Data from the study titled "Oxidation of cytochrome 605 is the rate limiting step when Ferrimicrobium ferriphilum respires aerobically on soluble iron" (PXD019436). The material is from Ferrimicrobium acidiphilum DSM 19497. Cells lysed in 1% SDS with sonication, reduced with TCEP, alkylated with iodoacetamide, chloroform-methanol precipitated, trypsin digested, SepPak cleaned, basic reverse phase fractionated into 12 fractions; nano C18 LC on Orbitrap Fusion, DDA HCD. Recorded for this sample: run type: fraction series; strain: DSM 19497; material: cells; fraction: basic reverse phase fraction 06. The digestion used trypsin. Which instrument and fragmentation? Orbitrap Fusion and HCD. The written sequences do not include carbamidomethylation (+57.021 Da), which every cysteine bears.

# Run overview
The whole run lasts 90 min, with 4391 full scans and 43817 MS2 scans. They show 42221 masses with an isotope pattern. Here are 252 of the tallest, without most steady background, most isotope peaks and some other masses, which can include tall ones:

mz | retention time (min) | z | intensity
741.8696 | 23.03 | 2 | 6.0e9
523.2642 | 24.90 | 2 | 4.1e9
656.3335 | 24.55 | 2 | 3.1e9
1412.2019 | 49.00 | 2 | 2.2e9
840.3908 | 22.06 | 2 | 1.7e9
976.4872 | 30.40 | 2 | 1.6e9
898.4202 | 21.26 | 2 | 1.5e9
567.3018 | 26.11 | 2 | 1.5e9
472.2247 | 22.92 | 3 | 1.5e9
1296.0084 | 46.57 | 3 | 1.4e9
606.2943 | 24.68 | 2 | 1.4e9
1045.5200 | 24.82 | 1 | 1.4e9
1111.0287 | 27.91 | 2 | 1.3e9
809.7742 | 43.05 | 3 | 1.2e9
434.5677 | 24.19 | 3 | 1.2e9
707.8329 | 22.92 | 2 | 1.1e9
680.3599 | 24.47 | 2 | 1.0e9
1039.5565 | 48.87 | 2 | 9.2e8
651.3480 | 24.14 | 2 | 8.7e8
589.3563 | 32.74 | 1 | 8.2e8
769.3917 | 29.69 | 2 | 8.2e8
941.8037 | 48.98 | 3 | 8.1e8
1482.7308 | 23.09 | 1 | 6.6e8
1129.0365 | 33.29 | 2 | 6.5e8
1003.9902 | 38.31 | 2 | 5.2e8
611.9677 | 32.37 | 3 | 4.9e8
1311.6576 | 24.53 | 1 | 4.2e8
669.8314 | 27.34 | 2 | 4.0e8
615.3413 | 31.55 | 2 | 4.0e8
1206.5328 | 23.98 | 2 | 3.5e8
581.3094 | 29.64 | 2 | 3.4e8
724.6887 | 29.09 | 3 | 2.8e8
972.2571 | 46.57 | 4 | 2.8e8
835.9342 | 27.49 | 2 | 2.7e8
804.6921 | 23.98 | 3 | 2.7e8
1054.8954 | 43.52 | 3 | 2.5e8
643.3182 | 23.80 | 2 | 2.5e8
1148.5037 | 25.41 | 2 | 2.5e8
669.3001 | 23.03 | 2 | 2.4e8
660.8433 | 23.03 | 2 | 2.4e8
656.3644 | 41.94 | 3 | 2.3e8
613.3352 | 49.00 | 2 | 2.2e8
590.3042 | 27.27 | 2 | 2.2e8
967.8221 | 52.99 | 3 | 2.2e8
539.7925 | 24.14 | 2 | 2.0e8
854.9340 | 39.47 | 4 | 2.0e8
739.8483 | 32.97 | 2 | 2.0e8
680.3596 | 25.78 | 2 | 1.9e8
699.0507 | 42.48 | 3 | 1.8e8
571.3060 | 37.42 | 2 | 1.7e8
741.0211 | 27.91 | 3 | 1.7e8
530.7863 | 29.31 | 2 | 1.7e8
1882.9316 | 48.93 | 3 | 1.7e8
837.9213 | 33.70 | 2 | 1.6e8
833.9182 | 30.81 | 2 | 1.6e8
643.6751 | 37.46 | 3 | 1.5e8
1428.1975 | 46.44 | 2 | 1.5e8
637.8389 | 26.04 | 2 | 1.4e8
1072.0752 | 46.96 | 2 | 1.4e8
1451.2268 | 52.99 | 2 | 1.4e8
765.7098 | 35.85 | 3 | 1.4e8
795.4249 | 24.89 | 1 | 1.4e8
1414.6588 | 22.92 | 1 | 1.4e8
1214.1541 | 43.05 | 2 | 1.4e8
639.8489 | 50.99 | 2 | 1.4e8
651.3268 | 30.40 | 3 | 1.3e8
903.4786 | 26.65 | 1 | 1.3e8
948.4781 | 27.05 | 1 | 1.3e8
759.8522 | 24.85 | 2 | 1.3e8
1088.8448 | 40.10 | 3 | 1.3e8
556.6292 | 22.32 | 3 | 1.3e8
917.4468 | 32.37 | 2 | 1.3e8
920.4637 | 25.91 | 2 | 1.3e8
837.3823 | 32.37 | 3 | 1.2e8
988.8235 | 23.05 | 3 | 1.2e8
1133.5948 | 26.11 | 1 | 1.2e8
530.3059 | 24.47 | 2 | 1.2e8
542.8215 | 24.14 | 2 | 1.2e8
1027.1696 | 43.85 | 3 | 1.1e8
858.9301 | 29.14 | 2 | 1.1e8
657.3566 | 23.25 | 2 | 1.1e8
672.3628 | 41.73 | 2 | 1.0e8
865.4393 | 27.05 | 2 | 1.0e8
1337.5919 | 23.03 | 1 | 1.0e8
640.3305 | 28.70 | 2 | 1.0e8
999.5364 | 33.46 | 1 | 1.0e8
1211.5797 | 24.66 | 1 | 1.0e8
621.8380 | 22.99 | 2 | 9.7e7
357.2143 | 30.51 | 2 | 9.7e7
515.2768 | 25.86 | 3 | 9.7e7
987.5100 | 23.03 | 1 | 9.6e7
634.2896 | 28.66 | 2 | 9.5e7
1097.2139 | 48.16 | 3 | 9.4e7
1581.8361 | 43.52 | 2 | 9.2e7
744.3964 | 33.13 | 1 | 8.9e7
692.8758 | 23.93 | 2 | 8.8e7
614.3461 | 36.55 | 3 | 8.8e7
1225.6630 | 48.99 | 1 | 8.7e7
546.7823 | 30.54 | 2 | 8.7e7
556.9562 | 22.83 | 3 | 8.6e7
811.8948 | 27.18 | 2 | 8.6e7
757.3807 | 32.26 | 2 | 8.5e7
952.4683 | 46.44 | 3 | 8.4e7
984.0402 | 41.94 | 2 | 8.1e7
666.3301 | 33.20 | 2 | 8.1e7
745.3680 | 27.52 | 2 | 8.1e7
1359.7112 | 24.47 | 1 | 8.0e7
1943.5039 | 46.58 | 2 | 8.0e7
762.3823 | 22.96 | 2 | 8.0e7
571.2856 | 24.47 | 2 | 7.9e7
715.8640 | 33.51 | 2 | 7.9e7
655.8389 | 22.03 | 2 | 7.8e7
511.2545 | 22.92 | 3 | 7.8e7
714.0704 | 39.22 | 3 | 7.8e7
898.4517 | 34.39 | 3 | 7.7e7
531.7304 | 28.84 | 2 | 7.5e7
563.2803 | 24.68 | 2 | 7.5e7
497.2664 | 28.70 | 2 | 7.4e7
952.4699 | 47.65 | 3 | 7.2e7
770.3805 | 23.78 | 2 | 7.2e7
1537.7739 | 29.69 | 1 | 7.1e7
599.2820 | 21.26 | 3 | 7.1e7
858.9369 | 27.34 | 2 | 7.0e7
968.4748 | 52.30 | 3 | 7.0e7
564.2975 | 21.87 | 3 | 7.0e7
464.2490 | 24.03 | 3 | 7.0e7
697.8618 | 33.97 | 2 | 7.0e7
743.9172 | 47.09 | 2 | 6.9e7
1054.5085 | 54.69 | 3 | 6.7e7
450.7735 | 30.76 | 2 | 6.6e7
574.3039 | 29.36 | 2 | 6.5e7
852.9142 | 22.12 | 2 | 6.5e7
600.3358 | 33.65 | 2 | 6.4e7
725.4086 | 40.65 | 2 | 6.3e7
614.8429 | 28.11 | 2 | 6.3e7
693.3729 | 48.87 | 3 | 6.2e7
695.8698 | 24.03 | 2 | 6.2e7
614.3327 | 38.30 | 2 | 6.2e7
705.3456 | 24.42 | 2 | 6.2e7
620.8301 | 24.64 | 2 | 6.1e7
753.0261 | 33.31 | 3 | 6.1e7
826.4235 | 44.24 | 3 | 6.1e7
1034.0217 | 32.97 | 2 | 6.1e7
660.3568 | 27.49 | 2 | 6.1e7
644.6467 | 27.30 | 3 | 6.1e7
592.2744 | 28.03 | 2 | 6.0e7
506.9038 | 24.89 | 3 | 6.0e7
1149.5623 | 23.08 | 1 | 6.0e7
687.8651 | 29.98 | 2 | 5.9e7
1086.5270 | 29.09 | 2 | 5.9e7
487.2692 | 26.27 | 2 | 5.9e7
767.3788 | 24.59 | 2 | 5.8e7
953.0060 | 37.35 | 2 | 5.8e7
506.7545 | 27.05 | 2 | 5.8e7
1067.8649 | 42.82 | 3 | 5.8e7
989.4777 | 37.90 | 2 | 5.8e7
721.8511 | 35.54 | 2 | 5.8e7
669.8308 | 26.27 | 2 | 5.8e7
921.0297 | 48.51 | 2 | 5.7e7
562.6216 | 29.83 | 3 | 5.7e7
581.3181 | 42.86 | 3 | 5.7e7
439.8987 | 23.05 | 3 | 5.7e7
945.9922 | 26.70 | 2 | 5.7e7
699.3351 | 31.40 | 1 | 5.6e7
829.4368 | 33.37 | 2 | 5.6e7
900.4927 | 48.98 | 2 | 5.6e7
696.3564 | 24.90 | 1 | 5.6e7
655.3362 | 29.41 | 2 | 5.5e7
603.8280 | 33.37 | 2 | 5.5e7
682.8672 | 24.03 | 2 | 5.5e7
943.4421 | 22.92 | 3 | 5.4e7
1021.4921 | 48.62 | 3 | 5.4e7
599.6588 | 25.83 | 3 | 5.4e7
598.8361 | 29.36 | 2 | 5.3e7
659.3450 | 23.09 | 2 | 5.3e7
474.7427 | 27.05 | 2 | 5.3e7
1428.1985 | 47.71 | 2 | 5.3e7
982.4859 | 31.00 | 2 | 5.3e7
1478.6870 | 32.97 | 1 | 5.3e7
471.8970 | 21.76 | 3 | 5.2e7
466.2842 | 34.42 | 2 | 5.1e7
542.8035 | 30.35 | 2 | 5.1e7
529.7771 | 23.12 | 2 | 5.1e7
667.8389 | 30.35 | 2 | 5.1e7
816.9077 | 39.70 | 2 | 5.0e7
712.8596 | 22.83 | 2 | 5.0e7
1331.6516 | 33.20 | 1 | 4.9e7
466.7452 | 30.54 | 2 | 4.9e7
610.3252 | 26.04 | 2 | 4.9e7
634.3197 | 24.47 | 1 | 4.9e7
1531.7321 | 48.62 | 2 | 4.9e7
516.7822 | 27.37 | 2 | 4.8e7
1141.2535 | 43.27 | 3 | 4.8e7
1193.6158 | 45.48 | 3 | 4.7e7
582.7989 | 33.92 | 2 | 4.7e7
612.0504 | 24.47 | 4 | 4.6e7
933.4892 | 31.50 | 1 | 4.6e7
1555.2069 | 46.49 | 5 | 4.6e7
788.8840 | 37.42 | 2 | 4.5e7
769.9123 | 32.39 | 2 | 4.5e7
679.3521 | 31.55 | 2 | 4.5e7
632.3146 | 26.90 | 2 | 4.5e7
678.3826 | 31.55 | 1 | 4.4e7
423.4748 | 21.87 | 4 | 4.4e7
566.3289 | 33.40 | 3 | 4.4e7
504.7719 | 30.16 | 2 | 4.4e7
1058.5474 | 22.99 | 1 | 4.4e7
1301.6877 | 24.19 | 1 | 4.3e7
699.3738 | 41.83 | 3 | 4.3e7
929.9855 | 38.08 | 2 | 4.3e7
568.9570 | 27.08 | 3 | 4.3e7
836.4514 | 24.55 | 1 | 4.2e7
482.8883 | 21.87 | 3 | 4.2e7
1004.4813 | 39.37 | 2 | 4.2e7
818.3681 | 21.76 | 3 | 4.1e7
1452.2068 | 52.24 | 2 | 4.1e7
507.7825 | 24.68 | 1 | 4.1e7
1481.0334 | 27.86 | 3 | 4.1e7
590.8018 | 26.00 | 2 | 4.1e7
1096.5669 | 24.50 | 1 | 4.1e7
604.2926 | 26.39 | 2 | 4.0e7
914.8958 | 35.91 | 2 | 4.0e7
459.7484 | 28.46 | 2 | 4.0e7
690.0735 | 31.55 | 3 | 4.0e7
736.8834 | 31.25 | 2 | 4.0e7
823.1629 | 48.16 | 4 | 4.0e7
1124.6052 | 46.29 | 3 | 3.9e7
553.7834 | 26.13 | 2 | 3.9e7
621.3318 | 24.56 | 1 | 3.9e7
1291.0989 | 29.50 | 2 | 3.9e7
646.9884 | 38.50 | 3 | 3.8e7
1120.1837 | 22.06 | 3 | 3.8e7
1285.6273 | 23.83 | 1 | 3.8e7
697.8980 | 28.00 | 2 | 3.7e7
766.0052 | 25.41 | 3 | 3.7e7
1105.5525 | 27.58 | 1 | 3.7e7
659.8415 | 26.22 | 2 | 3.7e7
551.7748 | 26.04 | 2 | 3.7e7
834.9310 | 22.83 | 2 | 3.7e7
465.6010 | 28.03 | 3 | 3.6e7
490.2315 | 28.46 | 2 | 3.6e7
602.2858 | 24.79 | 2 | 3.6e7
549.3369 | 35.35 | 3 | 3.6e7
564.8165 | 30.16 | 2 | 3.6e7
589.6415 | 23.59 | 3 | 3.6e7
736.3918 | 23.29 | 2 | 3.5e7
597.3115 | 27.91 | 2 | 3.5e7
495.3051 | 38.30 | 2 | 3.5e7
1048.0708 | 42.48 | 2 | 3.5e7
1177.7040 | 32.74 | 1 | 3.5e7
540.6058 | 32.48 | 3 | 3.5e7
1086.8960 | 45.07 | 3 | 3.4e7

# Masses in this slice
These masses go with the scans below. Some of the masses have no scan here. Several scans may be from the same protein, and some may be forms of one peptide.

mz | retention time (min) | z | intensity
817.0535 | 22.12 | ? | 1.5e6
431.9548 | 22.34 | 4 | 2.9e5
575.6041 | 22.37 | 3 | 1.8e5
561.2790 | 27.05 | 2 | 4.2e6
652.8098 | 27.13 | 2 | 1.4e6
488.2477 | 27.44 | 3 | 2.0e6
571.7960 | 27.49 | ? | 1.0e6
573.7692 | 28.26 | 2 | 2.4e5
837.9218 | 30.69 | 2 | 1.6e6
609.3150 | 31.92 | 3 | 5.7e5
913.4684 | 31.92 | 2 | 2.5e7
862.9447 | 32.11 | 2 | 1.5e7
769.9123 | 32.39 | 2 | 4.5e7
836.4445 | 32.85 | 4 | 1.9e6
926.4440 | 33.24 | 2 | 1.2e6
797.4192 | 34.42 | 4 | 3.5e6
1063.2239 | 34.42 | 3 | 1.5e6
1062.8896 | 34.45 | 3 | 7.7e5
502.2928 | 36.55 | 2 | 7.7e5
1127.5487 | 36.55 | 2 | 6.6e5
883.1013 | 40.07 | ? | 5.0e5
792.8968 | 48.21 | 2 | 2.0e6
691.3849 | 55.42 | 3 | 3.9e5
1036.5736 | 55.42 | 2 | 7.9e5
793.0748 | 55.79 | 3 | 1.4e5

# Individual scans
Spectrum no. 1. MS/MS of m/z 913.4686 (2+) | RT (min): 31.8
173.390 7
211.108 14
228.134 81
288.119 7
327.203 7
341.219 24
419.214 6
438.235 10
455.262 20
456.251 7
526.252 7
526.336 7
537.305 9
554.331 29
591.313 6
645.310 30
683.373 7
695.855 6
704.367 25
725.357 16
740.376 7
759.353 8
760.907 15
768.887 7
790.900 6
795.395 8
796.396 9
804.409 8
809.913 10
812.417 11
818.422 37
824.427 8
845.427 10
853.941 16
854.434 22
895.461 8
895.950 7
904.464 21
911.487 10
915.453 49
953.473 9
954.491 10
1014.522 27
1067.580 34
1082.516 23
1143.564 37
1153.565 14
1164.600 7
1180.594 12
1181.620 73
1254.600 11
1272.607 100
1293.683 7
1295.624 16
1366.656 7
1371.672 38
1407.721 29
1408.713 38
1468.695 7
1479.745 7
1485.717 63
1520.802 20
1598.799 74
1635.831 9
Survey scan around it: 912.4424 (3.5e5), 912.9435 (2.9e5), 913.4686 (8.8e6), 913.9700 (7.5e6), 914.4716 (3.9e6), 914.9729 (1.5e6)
Shortlist:
* VQLNVEEVRNPELDAT (99%)
Labelled peaks:
173.390 7 ?
211.108 14 b2-NH3+
228.134 81 b2+
288.119 7 y3-H2O+
327.203 7 internal LNV
341.219 24 b3+
419.214 6 y4+
438.235 10 b4-NH3+
455.262 20 b4+
456.251 7 ?
526.252 7 internal PELDA
526.336 7 a5+
537.305 9 b5-NH3+
554.331 29 b5+
591.313 6 b10++
645.310 30 y6+
683.373 7 b6+
695.855 6 b12-NH3++
704.367 25 b12++
725.357 16 ?
740.376 7 ?
759.353 8 y7+
760.907 15 b13++
768.887 7 ?
790.900 6 y14-H2O++
795.395 8 b7-NH3+
796.396 9 ?
804.409 8 ?
809.913 10 b14-NH3++
812.417 11 b7+
818.422 37 b14++
824.427 8 ?
845.427 10 b15-NH3++
853.941 16 b15++
854.434 22 ?
895.461 8 ?
895.950 7 ?
904.464 21 prec-H2O++
911.487 10 b8+
915.453 49 y8+
953.473 9 ?
954.491 10 ?
1014.522 27 y9+
1067.580 34 b9+
1082.516 23 ?
1143.564 37 y10+
1153.565 14 ?
1164.600 7 b10-NH3+
1180.594 12 ?
1181.620 73 b10+
1254.600 11 y11-H2O+
1272.607 100 y11+
1293.683 7 ?
1295.624 16 ?
1366.656 7 ?
1371.672 38 y12+
1407.721 29 b12+
1408.713 38 b12+ M+1
1468.695 7 y13-NH3+
1479.745 7 ?
1485.717 63 y13+
1520.802 20 b13+
1598.799 74 y14+
1635.831 9 b14+

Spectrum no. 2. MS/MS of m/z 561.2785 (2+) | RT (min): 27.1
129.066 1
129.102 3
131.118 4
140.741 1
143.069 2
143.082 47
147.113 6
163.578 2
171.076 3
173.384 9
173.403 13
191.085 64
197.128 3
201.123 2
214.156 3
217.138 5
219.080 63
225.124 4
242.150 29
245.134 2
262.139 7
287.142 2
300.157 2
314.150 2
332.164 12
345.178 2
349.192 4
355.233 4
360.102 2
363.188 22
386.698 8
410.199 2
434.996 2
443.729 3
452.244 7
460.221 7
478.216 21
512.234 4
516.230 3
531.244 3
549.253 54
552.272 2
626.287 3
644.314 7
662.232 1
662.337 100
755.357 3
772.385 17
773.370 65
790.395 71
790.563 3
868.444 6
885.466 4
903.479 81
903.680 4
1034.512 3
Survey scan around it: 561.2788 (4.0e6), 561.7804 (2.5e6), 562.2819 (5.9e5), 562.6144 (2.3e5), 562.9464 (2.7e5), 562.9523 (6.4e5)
Shortlist:
* SMIQLADTDK (99%)
Labelled peaks:
129.066 1 ?
129.102 3 y1-H2O+
131.118 4 ?
140.741 1 ?
143.069 2 ?
143.082 47 ?
147.113 6 y1+
163.578 2 ?
171.076 3 ?
173.384 9 ?
173.403 13 ?
191.085 64 a2+
197.128 3 ?
201.123 2 ?
214.156 3 internal IQ-CO
217.138 5 internal MI-CO
219.080 63 b2+
225.124 4 ?
242.150 29 internal IQ
245.134 2 internal MI
262.139 7 y2+
287.142 2 ?
300.157 2 internal LAD
314.150 2 b3-H2O+
332.164 12 b3+
345.178 2 y3-H2O+
349.192 4 ?
355.233 4 internal IQL
360.102 2 ?
363.188 22 y3+
386.698 8 y7-H2O++
410.199 2 ?
434.996 2 ?
443.729 3 y8-NH3++
452.244 7 y8++
460.221 7 b4+
478.216 21 y4+
512.234 4 ?
516.230 3 ?
531.244 3 y5-H2O+
549.253 54 y5+
552.272 2 prec-H2O++
626.287 3 ?
644.314 7 ?
662.232 1 ?
662.337 100 y6+
755.357 3 ?
772.385 17 y7-H2O+
773.370 65 y7-NH3+
790.395 71 y7+
790.563 3 ?
868.444 6 ?
885.466 4 y8-H2O+
903.479 81 y8+
903.680 4 ?
1034.512 3 y9+

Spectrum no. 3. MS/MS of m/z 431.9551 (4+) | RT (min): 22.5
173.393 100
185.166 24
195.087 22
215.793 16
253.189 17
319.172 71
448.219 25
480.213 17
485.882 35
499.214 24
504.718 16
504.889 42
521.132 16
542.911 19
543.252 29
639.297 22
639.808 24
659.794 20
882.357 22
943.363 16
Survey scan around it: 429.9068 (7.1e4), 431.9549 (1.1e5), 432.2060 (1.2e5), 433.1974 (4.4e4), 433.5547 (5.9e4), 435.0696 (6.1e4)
Shortlist:
* VIGHEIGHGFDDEGSR (90%)
Labelled peaks:
173.393 100 ?
185.166 24 a2+
195.087 22 internal GH
215.793 16 ?
253.189 17 ?
319.172 71 y3+
448.219 25 y4+
480.213 17 ?
485.882 35 y13+++
499.214 24 ?
504.718 16 ?
504.889 42 y14+++
521.132 16 ?
542.911 19 ?
543.252 29 ?
639.297 22 b12++
639.808 24 ?
659.794 20 y12++
882.357 22 y8+
943.363 16 ?

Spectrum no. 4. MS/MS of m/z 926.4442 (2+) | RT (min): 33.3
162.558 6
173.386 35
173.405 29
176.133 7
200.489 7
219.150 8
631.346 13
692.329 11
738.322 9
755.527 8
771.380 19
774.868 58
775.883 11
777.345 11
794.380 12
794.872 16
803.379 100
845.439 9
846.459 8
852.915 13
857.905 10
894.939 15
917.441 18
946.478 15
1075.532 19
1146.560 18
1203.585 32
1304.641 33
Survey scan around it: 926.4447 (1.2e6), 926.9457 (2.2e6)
Shortlist:
* FVGPM(+15.99)TGAETDVVDEIR (99%)
Labelled peaks:
162.558 6 ?
173.386 35 ?
173.405 29 ?
176.133 7 ?
200.489 7 ?
219.150 8 a2+
631.346 13 y5+
692.329 11 ?
738.322 9 ?
755.527 8 ?
771.380 19 y15-CH4SO++
774.868 58 y14++
775.883 11 ?
777.345 11 ?
794.380 12 y15-H2O++
794.872 16 y15-NH3++
803.379 100 y15++
845.439 9 y7+
846.459 8 ?
852.915 13 y16++
857.905 10 ?
894.939 15 ?
917.441 18 prec-H2O++
946.478 15 y8+
1075.532 19 y9+
1146.560 18 y10+
1203.585 32 y11+
1304.641 33 y12+

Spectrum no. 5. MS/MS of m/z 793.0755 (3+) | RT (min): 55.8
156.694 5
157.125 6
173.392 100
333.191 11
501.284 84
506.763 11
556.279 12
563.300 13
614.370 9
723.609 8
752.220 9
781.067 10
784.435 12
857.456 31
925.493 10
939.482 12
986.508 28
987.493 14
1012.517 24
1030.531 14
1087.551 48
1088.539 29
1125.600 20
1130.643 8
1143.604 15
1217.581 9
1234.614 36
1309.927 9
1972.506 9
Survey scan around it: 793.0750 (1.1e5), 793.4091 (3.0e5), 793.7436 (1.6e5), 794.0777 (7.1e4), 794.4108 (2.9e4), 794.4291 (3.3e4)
Shortlist:
* QPSFLEGLASLFTQ(+0.98)DQLPAWK (90%)
Labelled peaks:
156.694 5 ?
157.125 6 ?
173.392 100 ?
333.191 11 y2+
501.284 84 y4+
506.763 11 ?
556.279 12 b5-NH3+
563.300 13 ?
614.370 9 y5+
723.609 8 ?
752.220 9 ?
781.067 10 ?
784.435 12 ?
857.456 31 y7+
925.493 10 b9-H2O+
939.482 12 ?
986.508 28 y8+
987.493 14 ?
1012.517 24 b10-H2O+
1030.531 14 b10+
1087.551 48 y9+
1088.539 29 ?
1125.600 20 b11-H2O+
1130.643 8 ?
1143.604 15 b11+
1217.581 9 y10-NH3+
1234.614 36 y10+
1309.927 9 ?
1972.506 9 ?

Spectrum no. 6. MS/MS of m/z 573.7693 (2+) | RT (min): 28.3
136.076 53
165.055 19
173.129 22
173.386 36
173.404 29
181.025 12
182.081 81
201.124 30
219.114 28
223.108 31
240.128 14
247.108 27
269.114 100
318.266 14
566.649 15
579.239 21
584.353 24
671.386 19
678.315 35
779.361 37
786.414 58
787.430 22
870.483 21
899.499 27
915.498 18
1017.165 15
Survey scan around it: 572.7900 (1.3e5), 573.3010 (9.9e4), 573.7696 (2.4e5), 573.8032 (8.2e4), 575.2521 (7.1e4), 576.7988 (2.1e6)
Shortlist:
* VTPSSGSYVSY (85%)
Labelled peaks:
136.076 53 Imm-Y
165.055 19 ?
173.129 22 a2+
173.386 36 ?
173.404 29 ?
181.025 12 ?
182.081 81 y1+
201.124 30 b2+
219.114 28 ?
223.108 31 ?
240.128 14 ?
247.108 27 ?
269.114 100 y2+
318.266 14 ?
566.649 15 ?
579.239 21 internal PSSGSY
584.353 24 ?
671.386 19 ?
678.315 35 ?
779.361 37 b8+
786.414 58 ?
787.430 22 ?
870.483 21 ?
899.499 27 ?
915.498 18 ?
1017.165 15 ?

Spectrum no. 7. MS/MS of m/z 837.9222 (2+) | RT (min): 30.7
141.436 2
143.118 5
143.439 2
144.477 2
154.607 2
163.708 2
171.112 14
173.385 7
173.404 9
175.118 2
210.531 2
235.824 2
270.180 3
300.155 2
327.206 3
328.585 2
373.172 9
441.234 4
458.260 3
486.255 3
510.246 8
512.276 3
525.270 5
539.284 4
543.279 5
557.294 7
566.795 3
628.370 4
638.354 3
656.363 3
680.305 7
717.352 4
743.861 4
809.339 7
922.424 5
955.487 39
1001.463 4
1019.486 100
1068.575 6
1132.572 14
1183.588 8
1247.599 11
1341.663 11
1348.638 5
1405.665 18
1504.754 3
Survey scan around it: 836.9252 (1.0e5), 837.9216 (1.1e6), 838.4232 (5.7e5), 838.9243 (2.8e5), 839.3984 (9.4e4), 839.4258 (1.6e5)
Shortlist:
* AVVGTDLPLETEM(+15.99)QR (99%)
Labelled peaks:
141.436 2 ?
143.118 5 a2+
143.439 2 ?
144.477 2 ?
154.607 2 ?
163.708 2 ?
171.112 14 b2+
173.385 7 ?
173.404 9 ?
175.118 2 y1+
210.531 2 ?
235.824 2 ?
270.180 3 b3+
300.155 2 ?
327.206 3 b4+
328.585 2 ?
373.172 9 internal VGTD
441.234 4 internal PLET
458.260 3 ?
486.255 3 ?
510.246 8 y8++
512.276 3 ?
525.270 5 b6-H2O+
539.284 4 ?
543.279 5 b6+
557.294 7 ?
566.795 3 y9++
628.370 4 a7+
638.354 3 b7-H2O+
656.363 3 b7+
680.305 7 y5+
717.352 4 ?
743.861 4 y13-H2O++
809.339 7 y6+
922.424 5 y7+
955.487 39 y8-CH4SO+
1001.463 4 y8-H2O+
1019.486 100 y8+
1068.575 6 y9-CH4SO+
1132.572 14 y9+
1183.588 8 ?
1247.599 11 y10+
1341.663 11 y12-CH4SO+
1348.638 5 y11+
1405.665 18 y12+
1504.754 3 y13+

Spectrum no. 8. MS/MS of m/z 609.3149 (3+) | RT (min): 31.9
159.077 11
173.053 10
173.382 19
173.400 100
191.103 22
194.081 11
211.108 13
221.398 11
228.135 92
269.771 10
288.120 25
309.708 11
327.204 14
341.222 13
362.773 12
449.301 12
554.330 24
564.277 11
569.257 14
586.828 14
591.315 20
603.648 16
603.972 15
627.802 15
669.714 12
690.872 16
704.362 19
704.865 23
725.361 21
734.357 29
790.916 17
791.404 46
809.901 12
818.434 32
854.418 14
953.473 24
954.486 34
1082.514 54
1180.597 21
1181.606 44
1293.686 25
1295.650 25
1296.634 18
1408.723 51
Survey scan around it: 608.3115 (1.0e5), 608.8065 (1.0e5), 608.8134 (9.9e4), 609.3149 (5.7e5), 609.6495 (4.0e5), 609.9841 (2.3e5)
The same neutral mass as scan 1, at another charge and at about the same time. Shared peaks include that scan's b2+, b3+, b5+, b10+, b10++, b12++ and b14++.
Shortlist:
* VQLNVEEVRNPELDAT (85%)
Labelled peaks:
159.077 11 ?
173.053 10 ?
173.382 19 ?
173.400 100 ?
191.103 22 y2+
194.081 11 ?
211.108 13 b2-NH3+
221.398 11 ?
228.135 92 b2+
269.771 10 ?
288.120 25 y3-H2O+
309.708 11 ?
327.204 14 internal LNV
341.222 13 b3+
362.773 12 ?
449.301 12 ?
554.330 24 b5+
564.277 11 ?
569.257 14 ?
586.828 14 ?
591.315 20 b10++
603.648 16 prec-NH3+++
603.972 15 ?
627.802 15 y11-H2O++
669.714 12 ?
690.872 16 ?
704.362 19 b12++
704.865 23 b12++ M+1
725.361 21 ?
734.357 29 y13-H2O++
790.916 17 ?
791.404 46 y14-NH3++
809.901 12 b14-NH3++
818.434 32 b14++
854.418 14 ?
953.473 24 ?
954.486 34 ?
1082.514 54 ?
1180.597 21 ?
1181.606 44 b10+
1293.686 25 ?
1295.650 25 ?
1296.634 18 ?
1408.723 51 ?

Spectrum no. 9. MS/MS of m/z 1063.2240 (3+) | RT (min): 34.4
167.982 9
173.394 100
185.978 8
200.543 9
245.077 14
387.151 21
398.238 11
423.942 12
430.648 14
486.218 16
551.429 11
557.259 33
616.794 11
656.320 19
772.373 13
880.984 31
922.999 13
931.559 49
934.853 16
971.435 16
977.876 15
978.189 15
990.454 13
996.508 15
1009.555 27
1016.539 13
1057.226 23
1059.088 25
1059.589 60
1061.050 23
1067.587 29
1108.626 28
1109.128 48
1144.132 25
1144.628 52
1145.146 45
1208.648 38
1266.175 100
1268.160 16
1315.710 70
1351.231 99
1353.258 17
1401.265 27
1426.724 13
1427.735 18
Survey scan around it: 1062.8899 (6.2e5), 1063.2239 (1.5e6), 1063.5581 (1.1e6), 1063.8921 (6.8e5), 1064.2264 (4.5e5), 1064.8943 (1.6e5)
Shortlist:
* AADEVAVDEAVVTRPPKIEEPVVPEELER selected as M+1 (90%)
Labelled peaks:
167.982 9 ?
173.394 100 ?
185.978 8 ?
200.543 9 ?
245.077 14 internal DE
387.151 21 b4+
398.238 11 ?
423.942 12 ?
430.648 14 ?
486.218 16 b5+
551.429 11 ?
557.259 33 b6+
616.794 11 ?
656.320 19 b7+
772.373 13 y6+
880.984 31 y15++
922.999 13 b18-NH3++
931.559 49 ?
934.853 16 ?
971.435 16 b10+
977.876 15 ?
978.189 15 ?
990.454 13 ?
996.508 15 ?
1009.555 27 y17++
1016.539 13 ?
1057.226 23 prec-NH3+++
1059.088 25 y18++
1059.589 60 y18++ M+1
1061.050 23 ?
1067.587 29 y9+
1108.626 28 y19++
1109.128 48 y19++ M+1
1144.132 25 y20++
1144.628 52 y20++ M+1
1145.146 45 ?
1208.648 38 y21++
1266.175 100 y22++
1268.160 16 ?
1315.710 70 y23++
1351.231 99 y24++
1353.258 17 ?
1401.265 27 ?
1426.724 13 b14+
1427.735 18 b14+ M+1

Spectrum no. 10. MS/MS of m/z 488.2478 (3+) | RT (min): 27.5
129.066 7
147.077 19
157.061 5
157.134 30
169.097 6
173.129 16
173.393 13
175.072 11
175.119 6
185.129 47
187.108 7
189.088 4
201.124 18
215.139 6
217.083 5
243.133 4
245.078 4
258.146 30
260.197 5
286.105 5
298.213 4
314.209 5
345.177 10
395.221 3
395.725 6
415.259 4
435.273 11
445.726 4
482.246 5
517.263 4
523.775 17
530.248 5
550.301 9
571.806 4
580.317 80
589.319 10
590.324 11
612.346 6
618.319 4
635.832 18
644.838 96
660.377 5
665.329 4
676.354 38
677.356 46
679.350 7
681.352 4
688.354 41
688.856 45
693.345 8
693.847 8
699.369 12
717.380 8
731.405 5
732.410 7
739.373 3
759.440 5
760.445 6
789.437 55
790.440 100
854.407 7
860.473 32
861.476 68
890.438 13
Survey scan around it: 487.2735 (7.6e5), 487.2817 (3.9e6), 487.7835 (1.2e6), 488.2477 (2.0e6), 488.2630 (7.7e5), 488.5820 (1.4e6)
Shortlist:
* SSEIRPQDDLFR (99%)
Labelled peaks:
129.066 7 ?
147.077 19 a2+
157.061 5 b2-H2O+
157.134 30 ?
169.097 6 ?
173.129 16 ?
173.393 13 ?
175.072 11 b2+
175.119 6 y1+
185.129 47 ?
187.108 7 ?
189.088 4 ?
201.124 18 ?
215.139 6 ?
217.083 5 ?
243.133 4 ?
245.078 4 ?
258.146 30 ?
260.197 5 ?
286.105 5 b3-H2O+
298.213 4 ?
314.209 5 ?
345.177 10 ?
395.221 3 ?
395.725 6 ?
415.259 4 ?
435.273 11 y3+
445.726 4 y7++
482.246 5 prec-H2O+++
517.263 4 ?
523.775 17 y8++
530.248 5 ?
550.301 9 y4+
571.806 4 y9-NH3++
580.317 80 y9++
589.319 10 ?
590.324 11 ?
612.346 6 ?
618.319 4 ?
635.832 18 y10-H2O++
644.838 96 y10++
660.377 5 ?
665.329 4 y5+
676.354 38 ?
677.356 46 ?
679.350 7 y11-H2O++
681.352 4 ?
688.354 41 y11++
688.856 45 y11++ M+1
693.345 8 ?
693.847 8 ?
699.369 12 ?
717.380 8 ?
731.405 5 ?
732.410 7 ?
739.373 3 ?
759.440 5 ?
760.445 6 ?
789.437 55 ?
790.440 100 ?
854.407 7 ?
860.473 32 ?
861.476 68 ?
890.438 13 y7+

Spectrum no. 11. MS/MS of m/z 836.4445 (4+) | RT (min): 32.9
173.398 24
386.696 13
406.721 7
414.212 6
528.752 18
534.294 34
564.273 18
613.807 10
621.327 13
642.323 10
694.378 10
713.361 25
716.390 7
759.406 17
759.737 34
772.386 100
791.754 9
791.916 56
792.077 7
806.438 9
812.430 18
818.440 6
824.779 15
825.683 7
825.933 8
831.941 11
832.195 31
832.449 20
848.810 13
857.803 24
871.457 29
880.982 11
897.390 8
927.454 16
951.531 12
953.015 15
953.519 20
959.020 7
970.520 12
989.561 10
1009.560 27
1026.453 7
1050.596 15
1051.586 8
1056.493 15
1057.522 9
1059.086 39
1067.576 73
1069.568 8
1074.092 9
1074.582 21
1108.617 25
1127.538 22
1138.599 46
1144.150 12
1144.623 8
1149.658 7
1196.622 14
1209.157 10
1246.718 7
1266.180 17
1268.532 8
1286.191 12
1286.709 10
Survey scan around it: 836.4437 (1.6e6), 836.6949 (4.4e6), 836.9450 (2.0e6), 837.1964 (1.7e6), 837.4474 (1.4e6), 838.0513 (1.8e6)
Shortlist:
* RAADEVAVDEAVVTRPPKIEEPVVPEELER (99%)
Labelled peaks:
173.398 24 ?
386.696 13 y6++
406.721 7 b8++
414.212 6 b4+
528.752 18 b10++
534.294 34 y9++
564.273 18 b11++
613.807 10 b12++
621.327 13 ?
642.323 10 b6+
694.378 10 internal PPKIEE
713.361 25 b7+
716.390 7 b20+++
759.406 17 b21+++
759.737 34 b21+++ M+1
772.386 100 y6+
791.754 9 b22+++
791.916 56 b15++
792.077 7 ?
806.438 9 ?
812.430 18 b8+
818.440 6 ?
824.779 15 b23+++
825.683 7 ?
825.933 8 ?
831.941 11 prec-H2O++++
832.195 31 prec-NH3++++
832.449 20 y14++
848.810 13 ?
857.803 24 b24+++
871.457 29 y7+
880.982 11 y15++
897.390 8 ?
927.454 16 b9+
951.531 12 ?
953.015 15 b18++
953.519 20 b18++ M+1
959.020 7 y16++
970.520 12 y8+
989.561 10 ?
1009.560 27 b19++
1026.453 7 ?
1050.596 15 ?
1051.586 8 ?
1056.493 15 b10+
1057.522 9 ?
1059.086 39 y18++
1067.576 73 y9+
1069.568 8 ?
1074.092 9 b20++
1074.582 21 ?
1108.617 25 y19++
1127.538 22 b11+
1138.599 46 b21++
1144.150 12 y20++
1144.623 8 ?
1149.658 7 ?
1196.622 14 y10+
1209.157 10 ?
1246.718 7 ?
1266.180 17 y22++
1268.532 8 ?
1286.191 12 b24++
1286.709 10 ?

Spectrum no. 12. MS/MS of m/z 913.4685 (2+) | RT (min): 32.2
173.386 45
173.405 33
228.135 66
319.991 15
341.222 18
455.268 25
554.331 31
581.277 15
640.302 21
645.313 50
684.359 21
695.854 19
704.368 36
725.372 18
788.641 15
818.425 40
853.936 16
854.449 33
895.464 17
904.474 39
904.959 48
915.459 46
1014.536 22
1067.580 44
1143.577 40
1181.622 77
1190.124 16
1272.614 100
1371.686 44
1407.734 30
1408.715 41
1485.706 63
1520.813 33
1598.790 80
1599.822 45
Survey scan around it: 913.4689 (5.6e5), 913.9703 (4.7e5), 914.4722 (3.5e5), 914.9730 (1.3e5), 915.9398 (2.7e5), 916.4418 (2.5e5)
Same precursor as scan 1 and at about the same time. Recurring here: scan 1's y6+, y8+, y9+, y10+, y11+, y12+, y13+ and y14+.
Shortlist:
* VQLNVEEVRNPELDAT (99%)
Labelled peaks:
173.386 45 ?
173.405 33 ?
228.135 66 b2+
319.991 15 ?
341.222 18 b3+
455.268 25 b4+
554.331 31 b5+
581.277 15 ?
640.302 21 ?
645.313 50 y6+
684.359 21 ?
695.854 19 b12-NH3++
704.368 36 b12++
725.372 18 ?
788.641 15 ?
818.425 40 b14++
853.936 16 b15++
854.449 33 ?
895.464 17 ?
904.474 39 prec-H2O++
904.959 48 prec-NH3++
915.459 46 y8+
1014.536 22 y9+
1067.580 44 b9+
1143.577 40 y10+
1181.622 77 b10+
1190.124 16 ?
1272.614 100 y11+
1371.686 44 y12+
1407.734 30 b12+
1408.715 41 ?
1485.706 63 y13+
1520.813 33 b13+
1598.790 80 y14+
1599.822 45 ?

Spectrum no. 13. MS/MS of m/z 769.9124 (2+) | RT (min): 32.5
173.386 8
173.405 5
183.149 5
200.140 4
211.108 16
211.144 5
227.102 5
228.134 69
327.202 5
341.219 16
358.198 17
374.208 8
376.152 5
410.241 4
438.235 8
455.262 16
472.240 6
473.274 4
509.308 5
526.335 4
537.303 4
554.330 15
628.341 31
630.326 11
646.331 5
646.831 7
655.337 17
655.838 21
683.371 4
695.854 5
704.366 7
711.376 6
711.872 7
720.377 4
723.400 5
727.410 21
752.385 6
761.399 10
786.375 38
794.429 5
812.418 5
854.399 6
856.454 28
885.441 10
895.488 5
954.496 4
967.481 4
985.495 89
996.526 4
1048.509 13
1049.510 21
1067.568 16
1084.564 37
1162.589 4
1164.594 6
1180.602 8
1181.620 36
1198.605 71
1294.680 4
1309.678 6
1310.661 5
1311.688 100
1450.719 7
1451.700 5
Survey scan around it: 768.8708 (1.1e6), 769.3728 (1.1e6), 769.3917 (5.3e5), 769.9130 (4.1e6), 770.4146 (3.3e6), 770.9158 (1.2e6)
Compared with scan 12, this peptide measures about 287.11 Da lighter. The peaks in common include that scan's b2+, b3+, b4+, b5+, b10+ and b12++. Moved by the same mass: scan 12's y6+ to 358.20 (y3+ here), y8+ to 628.34 (y5+ here), y9+ to 727.41 (y6+ here), y10+ to 856.45 (y7+ here), y11+ to 985.50 (y8+ here).
Shortlist:
* VQLNVEEVRNPEL (99%)
Labelled peaks:
173.386 8 ?
173.405 5 ?
183.149 5 ?
200.140 4 a2+
211.108 16 b2-NH3+
211.144 5 ?
227.102 5 internal PE
228.134 69 b2+
327.202 5 internal LNV
341.219 16 b3+
358.198 17 y3+
374.208 8 ?
376.152 5 ?
410.241 4 ?
438.235 8 b4-NH3+
455.262 16 b4+
472.240 6 y4+
473.274 4 ?
509.308 5 ?
526.335 4 a5+
537.303 4 b5-NH3+
554.330 15 b5+
628.341 31 y5+
630.326 11 ?
646.331 5 ?
646.831 7 ?
655.337 17 ?
655.838 21 ?
683.371 4 b6+
695.854 5 b12-NH3++
704.366 7 b12++
711.376 6 y12-H2O++
711.872 7 y12-NH3++
720.377 4 y12++
723.400 5 ?
727.410 21 y6+
752.385 6 ?
761.399 10 prec-NH3++
786.375 38 ?
794.429 5 ?
812.418 5 b7+
854.399 6 ?
856.454 28 y7+
885.441 10 ?
895.488 5 ?
954.496 4 ?
967.481 4 y8-H2O+
985.495 89 y8+
996.526 4 ?
1048.509 13 ?
1049.510 21 ?
1067.568 16 ?
1084.564 37 y9+
1162.589 4 ?
1164.594 6 b10-NH3+
1180.602 8 y10-H2O+
1181.620 36 b10+
1198.605 71 y10+
1294.680 4 ?
1309.678 6 ?
1310.661 5 ?
1311.688 100 y11+
1450.719 7 ?
1451.700 5 ?

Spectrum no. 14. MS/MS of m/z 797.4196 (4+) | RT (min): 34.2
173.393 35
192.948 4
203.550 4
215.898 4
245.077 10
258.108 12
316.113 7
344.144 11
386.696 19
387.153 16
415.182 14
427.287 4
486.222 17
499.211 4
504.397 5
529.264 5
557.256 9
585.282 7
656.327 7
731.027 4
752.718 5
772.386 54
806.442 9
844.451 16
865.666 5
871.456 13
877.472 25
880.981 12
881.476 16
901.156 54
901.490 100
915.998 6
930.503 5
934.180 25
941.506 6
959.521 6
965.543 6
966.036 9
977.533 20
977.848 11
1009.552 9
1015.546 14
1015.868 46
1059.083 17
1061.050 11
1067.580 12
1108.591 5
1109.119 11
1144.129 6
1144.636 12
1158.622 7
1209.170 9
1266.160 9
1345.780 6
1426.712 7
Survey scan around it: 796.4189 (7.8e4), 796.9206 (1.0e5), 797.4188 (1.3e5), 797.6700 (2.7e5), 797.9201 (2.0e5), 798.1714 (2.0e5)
Against scan 11, this peptide measures about 156.10 Da lighter. Shared peaks include scan 11's y6+, y6++, y7+, y9+, y15++, y18++, y20++ and y22++. Moved by the same mass: that scan's b4+ to 258.11 (b3+ here), b6+ to 486.22 (b5+ here), b7+ to 557.26 (b6+ here), b8+ to 656.33 (b7+ here).
Shortlist:
* AADEVAVDEAVVTRPPKIEEPVVPEELER (90%)
Labelled peaks:
173.393 35 ?
192.948 4 ?
203.550 4 ?
215.898 4 ?
245.077 10 internal DE
258.108 12 b3+
316.113 7 internal ADE
344.144 11 internal DEV
386.696 19 y6++
387.153 16 b4+
415.182 14 internal ADEV
427.287 4 ?
486.222 17 b5+
499.211 4 ?
504.397 5 ?
529.264 5 y4-NH3+
557.256 9 b6+
585.282 7 ?
656.327 7 b7+
731.027 4 ?
752.718 5 ?
772.386 54 y6+
806.442 9 ?
844.451 16 y22+++
865.666 5 ?
871.456 13 y7+
877.472 25 y23+++
880.981 12 y15++
881.476 16 y15++ M+1
901.156 54 y24+++
901.490 100 y24+++ M+1
915.998 6 ?
930.503 5 ?
934.180 25 y25+++
941.506 6 ?
959.521 6 ?
965.543 6 ?
966.036 9 ?
977.533 20 ?
977.848 11 ?
1009.552 9 y17++
1015.546 14 y27+++
1015.868 46 ?
1059.083 17 y18++
1061.050 11 ?
1067.580 12 y9+
1108.591 5 ?
1109.119 11 ?
1144.129 6 y20++
1144.636 12 y20++ M+1
1158.622 7 b22++
1209.170 9 ?
1266.160 9 y22++
1345.780 6 ?
1426.712 7 b14+

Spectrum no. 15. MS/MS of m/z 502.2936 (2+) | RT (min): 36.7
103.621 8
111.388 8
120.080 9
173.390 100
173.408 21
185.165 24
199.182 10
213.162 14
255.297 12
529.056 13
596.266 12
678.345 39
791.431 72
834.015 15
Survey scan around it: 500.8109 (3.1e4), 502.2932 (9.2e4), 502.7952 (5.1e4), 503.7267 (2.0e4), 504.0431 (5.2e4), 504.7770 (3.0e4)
Shortlist:
* VLLGMMIAR (90%)
Labelled peaks:
103.621 8 ?
111.388 8 ?
120.080 9 ?
173.390 100 ?
173.408 21 ?
185.165 24 a2+
199.182 10 ?
213.162 14 b2+
255.297 12 ?
529.056 13 ?
596.266 12 ?
678.345 39 y6+
791.431 72 y7+
834.015 15 ?

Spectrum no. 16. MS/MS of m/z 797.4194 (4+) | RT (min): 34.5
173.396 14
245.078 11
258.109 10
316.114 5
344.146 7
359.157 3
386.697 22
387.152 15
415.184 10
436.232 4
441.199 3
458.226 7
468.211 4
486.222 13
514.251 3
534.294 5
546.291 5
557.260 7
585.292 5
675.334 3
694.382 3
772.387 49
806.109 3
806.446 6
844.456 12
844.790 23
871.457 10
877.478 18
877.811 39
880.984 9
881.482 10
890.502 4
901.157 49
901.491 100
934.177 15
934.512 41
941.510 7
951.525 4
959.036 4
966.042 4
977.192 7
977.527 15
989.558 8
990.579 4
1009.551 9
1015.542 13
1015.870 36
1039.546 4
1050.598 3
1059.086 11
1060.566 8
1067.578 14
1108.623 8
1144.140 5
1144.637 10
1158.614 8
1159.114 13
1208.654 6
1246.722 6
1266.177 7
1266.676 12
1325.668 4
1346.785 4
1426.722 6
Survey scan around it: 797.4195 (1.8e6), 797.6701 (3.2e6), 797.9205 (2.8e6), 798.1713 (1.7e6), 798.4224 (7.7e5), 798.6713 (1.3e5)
The same precursor as scan 14 and at about the same time. The peaks in common include that scan's y18++, y20++, y22++, y22+++, y23+++, y24+++, y25+++ and y27+++.
Shortlist:
* AADEVAVDEAVVTRPPKIEEPVVPEELER (99%)
Labelled peaks:
173.396 14 ?
245.078 11 internal DE
258.109 10 b3+
316.114 5 internal ADE
344.146 7 internal DEV
359.157 3 a4+
386.697 22 y6++
387.152 15 b4+
415.184 10 internal ADEV
436.232 4 y7++
441.199 3 ?
458.226 7 a5+
468.211 4 b5-H2O+
486.222 13 b5+
514.251 3 ?
534.294 5 y9++
546.291 5 y4+
557.260 7 b6+
585.292 5 ?
675.334 3 y5+
694.382 3 internal PPKIEE
772.387 49 y6+
806.109 3 y21+++
806.446 6 y21+++ M+1
844.456 12 y22+++
844.790 23 y22+++ M+1
871.457 10 y7+
877.478 18 y23+++
877.811 39 y23+++ M+1
880.984 9 y15++
881.482 10 y15++ M+1
890.502 4 ?
901.157 49 y24+++
901.491 100 y24+++ M+1
934.177 15 y25+++
934.512 41 y25+++ M+1
941.510 7 ?
951.525 4 ?
959.036 4 y16++
966.042 4 ?
977.192 7 y26+++
977.527 15 y26+++ M+1
989.558 8 ?
990.579 4 ?
1009.551 9 y17++
1015.542 13 y27+++
1015.870 36 y27+++ M+1
1039.546 4 ?
1050.598 3 ?
1059.086 11 y18++
1060.566 8 ?
1067.578 14 y9+
1108.623 8 y19++
1144.140 5 y20++
1144.637 10 y20++ M+1
1158.614 8 b22++
1159.114 13 b22++ M+1
1208.654 6 y21++
1246.722 6 ?
1266.177 7 y22++
1266.676 12 y22++ M+1
1325.668 4 y11+
1346.785 4 ?
1426.722 6 b14+

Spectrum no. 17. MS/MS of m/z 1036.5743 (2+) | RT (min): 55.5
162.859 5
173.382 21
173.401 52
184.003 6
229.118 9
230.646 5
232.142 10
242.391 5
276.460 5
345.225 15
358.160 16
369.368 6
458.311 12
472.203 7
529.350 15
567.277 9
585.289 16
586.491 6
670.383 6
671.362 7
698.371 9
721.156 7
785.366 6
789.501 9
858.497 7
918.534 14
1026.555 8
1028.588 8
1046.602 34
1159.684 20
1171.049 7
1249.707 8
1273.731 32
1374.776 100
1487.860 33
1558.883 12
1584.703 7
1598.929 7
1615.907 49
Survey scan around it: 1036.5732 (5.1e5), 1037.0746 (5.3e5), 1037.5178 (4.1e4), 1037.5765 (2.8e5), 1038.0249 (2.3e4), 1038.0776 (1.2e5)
Shortlist:
* LDEVGAITNLQEFLALLGR (99%)
Labelled peaks:
162.859 5 ?
173.382 21 ?
173.401 52 ?
184.003 6 ?
229.118 9 b2+
230.646 5 ?
232.142 10 y2+
242.391 5 ?
276.460 5 ?
345.225 15 y3+
358.160 16 b3+
369.368 6 ?
458.311 12 y4+
472.203 7 ?
529.350 15 y5+
567.277 9 b6-H2O+
585.289 16 b6+
586.491 6 ?
670.383 6 ?
671.362 7 ?
698.371 9 b7+
721.156 7 ?
785.366 6 ?
789.501 9 y7+
858.497 7 ?
918.534 14 y8+
1026.555 8 b10+
1028.588 8 y9-H2O+
1046.602 34 y9+
1159.684 20 y10+
1171.049 7 ?
1249.707 8 ?
1273.731 32 y11+
1374.776 100 y12+
1487.860 33 y13+
1558.883 12 y14+
1584.703 7 ?
1598.929 7 ?
1615.907 49 y15+

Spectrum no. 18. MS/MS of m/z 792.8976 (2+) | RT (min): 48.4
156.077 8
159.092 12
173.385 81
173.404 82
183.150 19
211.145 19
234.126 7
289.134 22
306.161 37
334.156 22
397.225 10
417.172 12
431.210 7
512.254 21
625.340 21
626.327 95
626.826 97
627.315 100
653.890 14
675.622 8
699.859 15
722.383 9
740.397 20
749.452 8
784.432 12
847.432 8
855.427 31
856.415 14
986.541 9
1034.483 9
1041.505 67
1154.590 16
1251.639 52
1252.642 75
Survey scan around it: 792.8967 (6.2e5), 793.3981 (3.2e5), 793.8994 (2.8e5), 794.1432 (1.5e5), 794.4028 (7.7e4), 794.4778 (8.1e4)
Shortlist:
* WFPLWDIPISSSH (99%)
Labelled peaks:
156.077 8 y1+
159.092 12 Imm-W
173.385 81 ?
173.404 82 ?
183.150 19 internal PL-CO
211.145 19 internal PL
234.126 7 ?
289.134 22 ?
306.161 37 a2+
334.156 22 b2+
397.225 10 internal PLW
417.172 12 y4+
431.210 7 b3+
512.254 21 y5-H2O+
625.340 21 internal PLWDI
626.327 95 y11++
626.826 97 y11++ M+1
627.315 100 y6+
653.890 14 ?
675.622 8 ?
699.859 15 y12++
722.383 9 y7-H2O+
740.397 20 y7+
749.452 8 ?
784.432 12 ?
847.432 8 ?
855.427 31 y8+
856.415 14 ?
986.541 9 ?
1034.483 9 ?
1041.505 67 y9+
1154.590 16 y10+
1251.639 52 y11+
1252.642 75 y11+ M+1

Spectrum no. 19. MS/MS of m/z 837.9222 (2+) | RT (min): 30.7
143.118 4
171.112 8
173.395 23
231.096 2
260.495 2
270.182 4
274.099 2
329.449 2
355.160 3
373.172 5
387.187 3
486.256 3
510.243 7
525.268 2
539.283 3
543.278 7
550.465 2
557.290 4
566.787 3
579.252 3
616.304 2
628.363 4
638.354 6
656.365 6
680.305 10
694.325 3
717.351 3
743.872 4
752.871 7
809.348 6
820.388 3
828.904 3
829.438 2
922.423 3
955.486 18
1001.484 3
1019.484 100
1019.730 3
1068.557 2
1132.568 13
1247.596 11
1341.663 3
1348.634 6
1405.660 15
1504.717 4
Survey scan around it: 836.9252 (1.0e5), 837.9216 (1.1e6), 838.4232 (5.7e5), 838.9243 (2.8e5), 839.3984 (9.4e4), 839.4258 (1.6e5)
The same precursor as scan 7 and at about the same time. Recurring here: that scan's y7+, y8+, y8++, y9+, y9++, y10+, y11+ and y12+.
Shortlist:
* AVVGTDLPLETEM(+15.99)QR (99%)
Labelled peaks:
143.118 4 a2+
171.112 8 b2+
173.395 23 ?
231.096 2 internal ET
260.495 2 ?
270.182 4 b3+
274.099 2 ?
329.449 2 ?
355.160 3 ?
373.172 5 internal VGTD
387.187 3 internal GTDL
486.256 3 ?
510.243 7 y8++
525.268 2 b6-H2O+
539.283 3 ?
543.278 7 b6+
550.465 2 ?
557.290 4 ?
566.787 3 y9++
579.252 3 y4+
616.304 2 y5-CH4SO+
628.363 4 a7+
638.354 6 b7-H2O+
656.365 6 b7+
680.305 10 y5+
694.325 3 y12-H2O++
717.351 3 ?
743.872 4 y13-H2O++
752.871 7 y13++
809.348 6 y6+
820.388 3 ?
828.904 3 ?
829.438 2 ?
922.423 3 y7+
955.486 18 y8-CH4SO+
1001.484 3 y8-H2O+
1019.484 100 y8+
1019.730 3 ?
1068.557 2 ?
1132.568 13 y9+
1247.596 11 y10+
1341.663 3 y12-CH4SO+
1348.634 6 y11+
1405.660 15 y12+
1504.717 4 y13+

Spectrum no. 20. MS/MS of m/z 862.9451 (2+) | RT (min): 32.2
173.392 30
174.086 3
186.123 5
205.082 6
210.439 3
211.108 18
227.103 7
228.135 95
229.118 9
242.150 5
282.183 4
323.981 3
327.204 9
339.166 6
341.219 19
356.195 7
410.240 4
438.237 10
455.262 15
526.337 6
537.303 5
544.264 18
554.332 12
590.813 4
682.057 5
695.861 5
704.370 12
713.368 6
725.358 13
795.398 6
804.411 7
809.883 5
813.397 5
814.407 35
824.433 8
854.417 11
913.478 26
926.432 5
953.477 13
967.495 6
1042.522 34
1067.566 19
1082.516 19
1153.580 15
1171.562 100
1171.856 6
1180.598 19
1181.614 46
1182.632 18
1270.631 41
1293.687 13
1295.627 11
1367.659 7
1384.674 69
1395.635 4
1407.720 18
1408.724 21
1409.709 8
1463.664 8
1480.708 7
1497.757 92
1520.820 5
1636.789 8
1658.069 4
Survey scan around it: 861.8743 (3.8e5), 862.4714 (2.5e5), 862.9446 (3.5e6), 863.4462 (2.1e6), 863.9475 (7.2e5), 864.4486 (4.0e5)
Relative to scan 12, this peptide measures about 101.05 Da lighter. Shared peaks include scan 12's b2+, b3+, b4+, b5+, b12+, b12++ and b13+. Shifted by that mass: that scan's y6+ to 544.26 (y5+ here), y8+ to 814.41 (y7+ here), y9+ to 913.48 (y8+ here), y10+ to 1042.52 (y9+ here), y11+ to 1171.56 (y10+ here).
Shortlist:
* VQLNVEEVRNPELDA (99%)
Labelled peaks:
173.392 30 ?
174.086 3 ?
186.123 5 ?
205.082 6 y2+
210.439 3 ?
211.108 18 b2-NH3+
227.103 7 internal PE
228.135 95 b2+
229.118 9 internal VE
242.150 5 internal QL
282.183 4 ?
323.981 3 ?
327.204 9 internal LNV
339.166 6 ?
341.219 19 b3+
356.195 7 internal QLN
410.240 4 ?
438.237 10 b4-NH3+
455.262 15 b4+
526.337 6 a5+
537.303 5 b5-NH3+
544.264 18 y5+
554.332 12 b5+
590.813 4 ?
682.057 5 ?
695.861 5 b12-NH3++
704.370 12 b12++
713.368 6 ?
725.358 13 ?
795.398 6 b7-NH3+
804.411 7 y14-H2O++
809.883 5 ?
813.397 5 ?
814.407 35 y7+
824.433 8 ?
854.417 11 ?
913.478 26 y8+
926.432 5 ?
953.477 13 ?
967.495 6 ?
1042.522 34 y9+
1067.566 19 ?
1082.516 19 ?
1153.580 15 ?
1171.562 100 y10+
1171.856 6 ?
1180.598 19 ?
1181.614 46 ?
1182.632 18 ?
1270.631 41 y11+
1293.687 13 ?
1295.627 11 ?
1367.659 7 y12-NH3+
1384.674 69 y12+
1395.635 4 ?
1407.720 18 b12+
1408.724 21 b12+ M+1
1409.709 8 ?
1463.664 8 ?
1480.708 7 ?
1497.757 92 y13+
1520.820 5 b13+
1636.789 8 ?
1658.069 4 ?

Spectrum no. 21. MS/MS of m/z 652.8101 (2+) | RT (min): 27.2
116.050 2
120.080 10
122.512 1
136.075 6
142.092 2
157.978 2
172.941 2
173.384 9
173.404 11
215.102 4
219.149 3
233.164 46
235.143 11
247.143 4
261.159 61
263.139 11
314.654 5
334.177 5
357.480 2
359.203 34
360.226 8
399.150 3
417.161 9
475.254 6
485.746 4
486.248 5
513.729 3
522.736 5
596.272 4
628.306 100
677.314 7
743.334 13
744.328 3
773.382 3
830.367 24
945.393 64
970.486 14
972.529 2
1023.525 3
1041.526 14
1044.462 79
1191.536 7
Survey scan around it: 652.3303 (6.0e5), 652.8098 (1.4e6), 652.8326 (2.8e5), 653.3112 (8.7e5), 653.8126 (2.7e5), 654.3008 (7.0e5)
Shortlist:
* LFVDSDPGDPSR (99%)
Labelled peaks:
116.050 2 ?
120.080 10 Imm-F
122.512 1 ?
136.075 6 ?
142.092 2 ?
157.978 2 ?
172.941 2 ?
173.384 9 ?
173.404 11 ?
215.102 4 internal VD
219.149 3 internal FV-CO
233.164 46 a2+
235.143 11 ?
247.143 4 internal FV
261.159 61 b2+
263.139 11 ?
314.654 5 y6++
334.177 5 ?
357.480 2 ?
359.203 34 y3+
360.226 8 b3+
399.150 3 ?
417.161 9 internal VDSD
475.254 6 b4+
485.746 4 ?
486.248 5 ?
513.729 3 y10-H2O++
522.736 5 y10++
596.272 4 y11++
628.306 100 y6+
677.314 7 b6+
743.334 13 y7+
744.328 3 ?
773.382 3 ?
830.367 24 y8+
945.393 64 y9+
970.486 14 ?
972.529 2 ?
1023.525 3 ?
1041.526 14 ?
1044.462 79 y10+
1191.536 7 y11+

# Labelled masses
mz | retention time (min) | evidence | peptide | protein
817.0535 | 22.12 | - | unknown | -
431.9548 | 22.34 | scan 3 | VIGHEIGHGFDDEGSR | pepO
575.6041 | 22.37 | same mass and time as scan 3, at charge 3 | VIGHEIGHGFDDEGSR | pepO
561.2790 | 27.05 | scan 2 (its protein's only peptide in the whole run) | SMIQLADTDK | DUF4193 family protein (A0A0D8FX87) (rests on one peptide)
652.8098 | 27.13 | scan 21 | LFVDSDPGDPSR | pepO
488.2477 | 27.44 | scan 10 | SSEIRPQDDLFR | pepO
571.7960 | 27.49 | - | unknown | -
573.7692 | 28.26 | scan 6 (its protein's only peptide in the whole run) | VTPSSGSYVSY | yhdG (rests on one peptide)
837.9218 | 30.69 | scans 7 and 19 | AVVGTDLPLETEM(+15.99)QR | Uncharacterized protein (A0A0D8FSU3)
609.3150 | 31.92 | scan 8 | VQLNVEEVRNPELDAT | rpsC
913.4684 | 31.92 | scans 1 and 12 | VQLNVEEVRNPELDAT | rpsC
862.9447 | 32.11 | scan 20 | VQLNVEEVRNPELDA | rpsC
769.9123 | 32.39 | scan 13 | VQLNVEEVRNPEL | rpsC
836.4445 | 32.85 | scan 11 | RAADEVAVDEAVVTRPPKIEEPVVPEELER | rpsC
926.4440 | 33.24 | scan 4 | FVGPM(+15.99)TGAETDVVDEIR | arsA3
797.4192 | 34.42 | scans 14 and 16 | AADEVAVDEAVVTRPPKIEEPVVPEELER | rpsC
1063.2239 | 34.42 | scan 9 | AADEVAVDEAVVTRPPKIEEPVVPEELER selected as M+1 | rpsC
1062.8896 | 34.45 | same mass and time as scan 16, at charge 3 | AADEVAVDEAVVTRPPKIEEPVVPEELER | rpsC
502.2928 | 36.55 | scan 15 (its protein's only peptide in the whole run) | VLLGMMIAR | mmgC6 (rests on one peptide)
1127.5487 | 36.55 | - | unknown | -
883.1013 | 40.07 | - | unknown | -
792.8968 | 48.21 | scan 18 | WFPLWDIPISSSH | Uncharacterized protein (A0A0D8FSU3)
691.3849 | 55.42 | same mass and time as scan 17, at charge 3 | LDEVGAITNLQEFLALLGR | pepO
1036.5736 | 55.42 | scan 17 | LDEVGAITNLQEFLALLGR | pepO
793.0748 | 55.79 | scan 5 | QPSFLEGLASLFTQ(+0.98)DQLPAWK | pepO

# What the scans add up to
- Scans 1, 8, 9, 11, 12, 13, 14, 16 and 20: 5 peptides of Small ribosomal subunit protein uS3 (rpsC, A0A0D8FWT4). These scans cover residues 99-114 and 238-267 of its 294 residues.
- Scans 3, 5, 10, 17 and 21: 5 peptides of Neutral endopeptidase (pepO, A0A0D8FS07). These scans cover residues 13-24, 101-119, 131-142, 261-281 and 487-502 of its 655 residues.
- Scans 7, 18 and 19: 2 peptides of Uncharacterized protein (FEAC_22180, A0A0D8FSU3). These scans cover residues 164-191 of its 191 residues.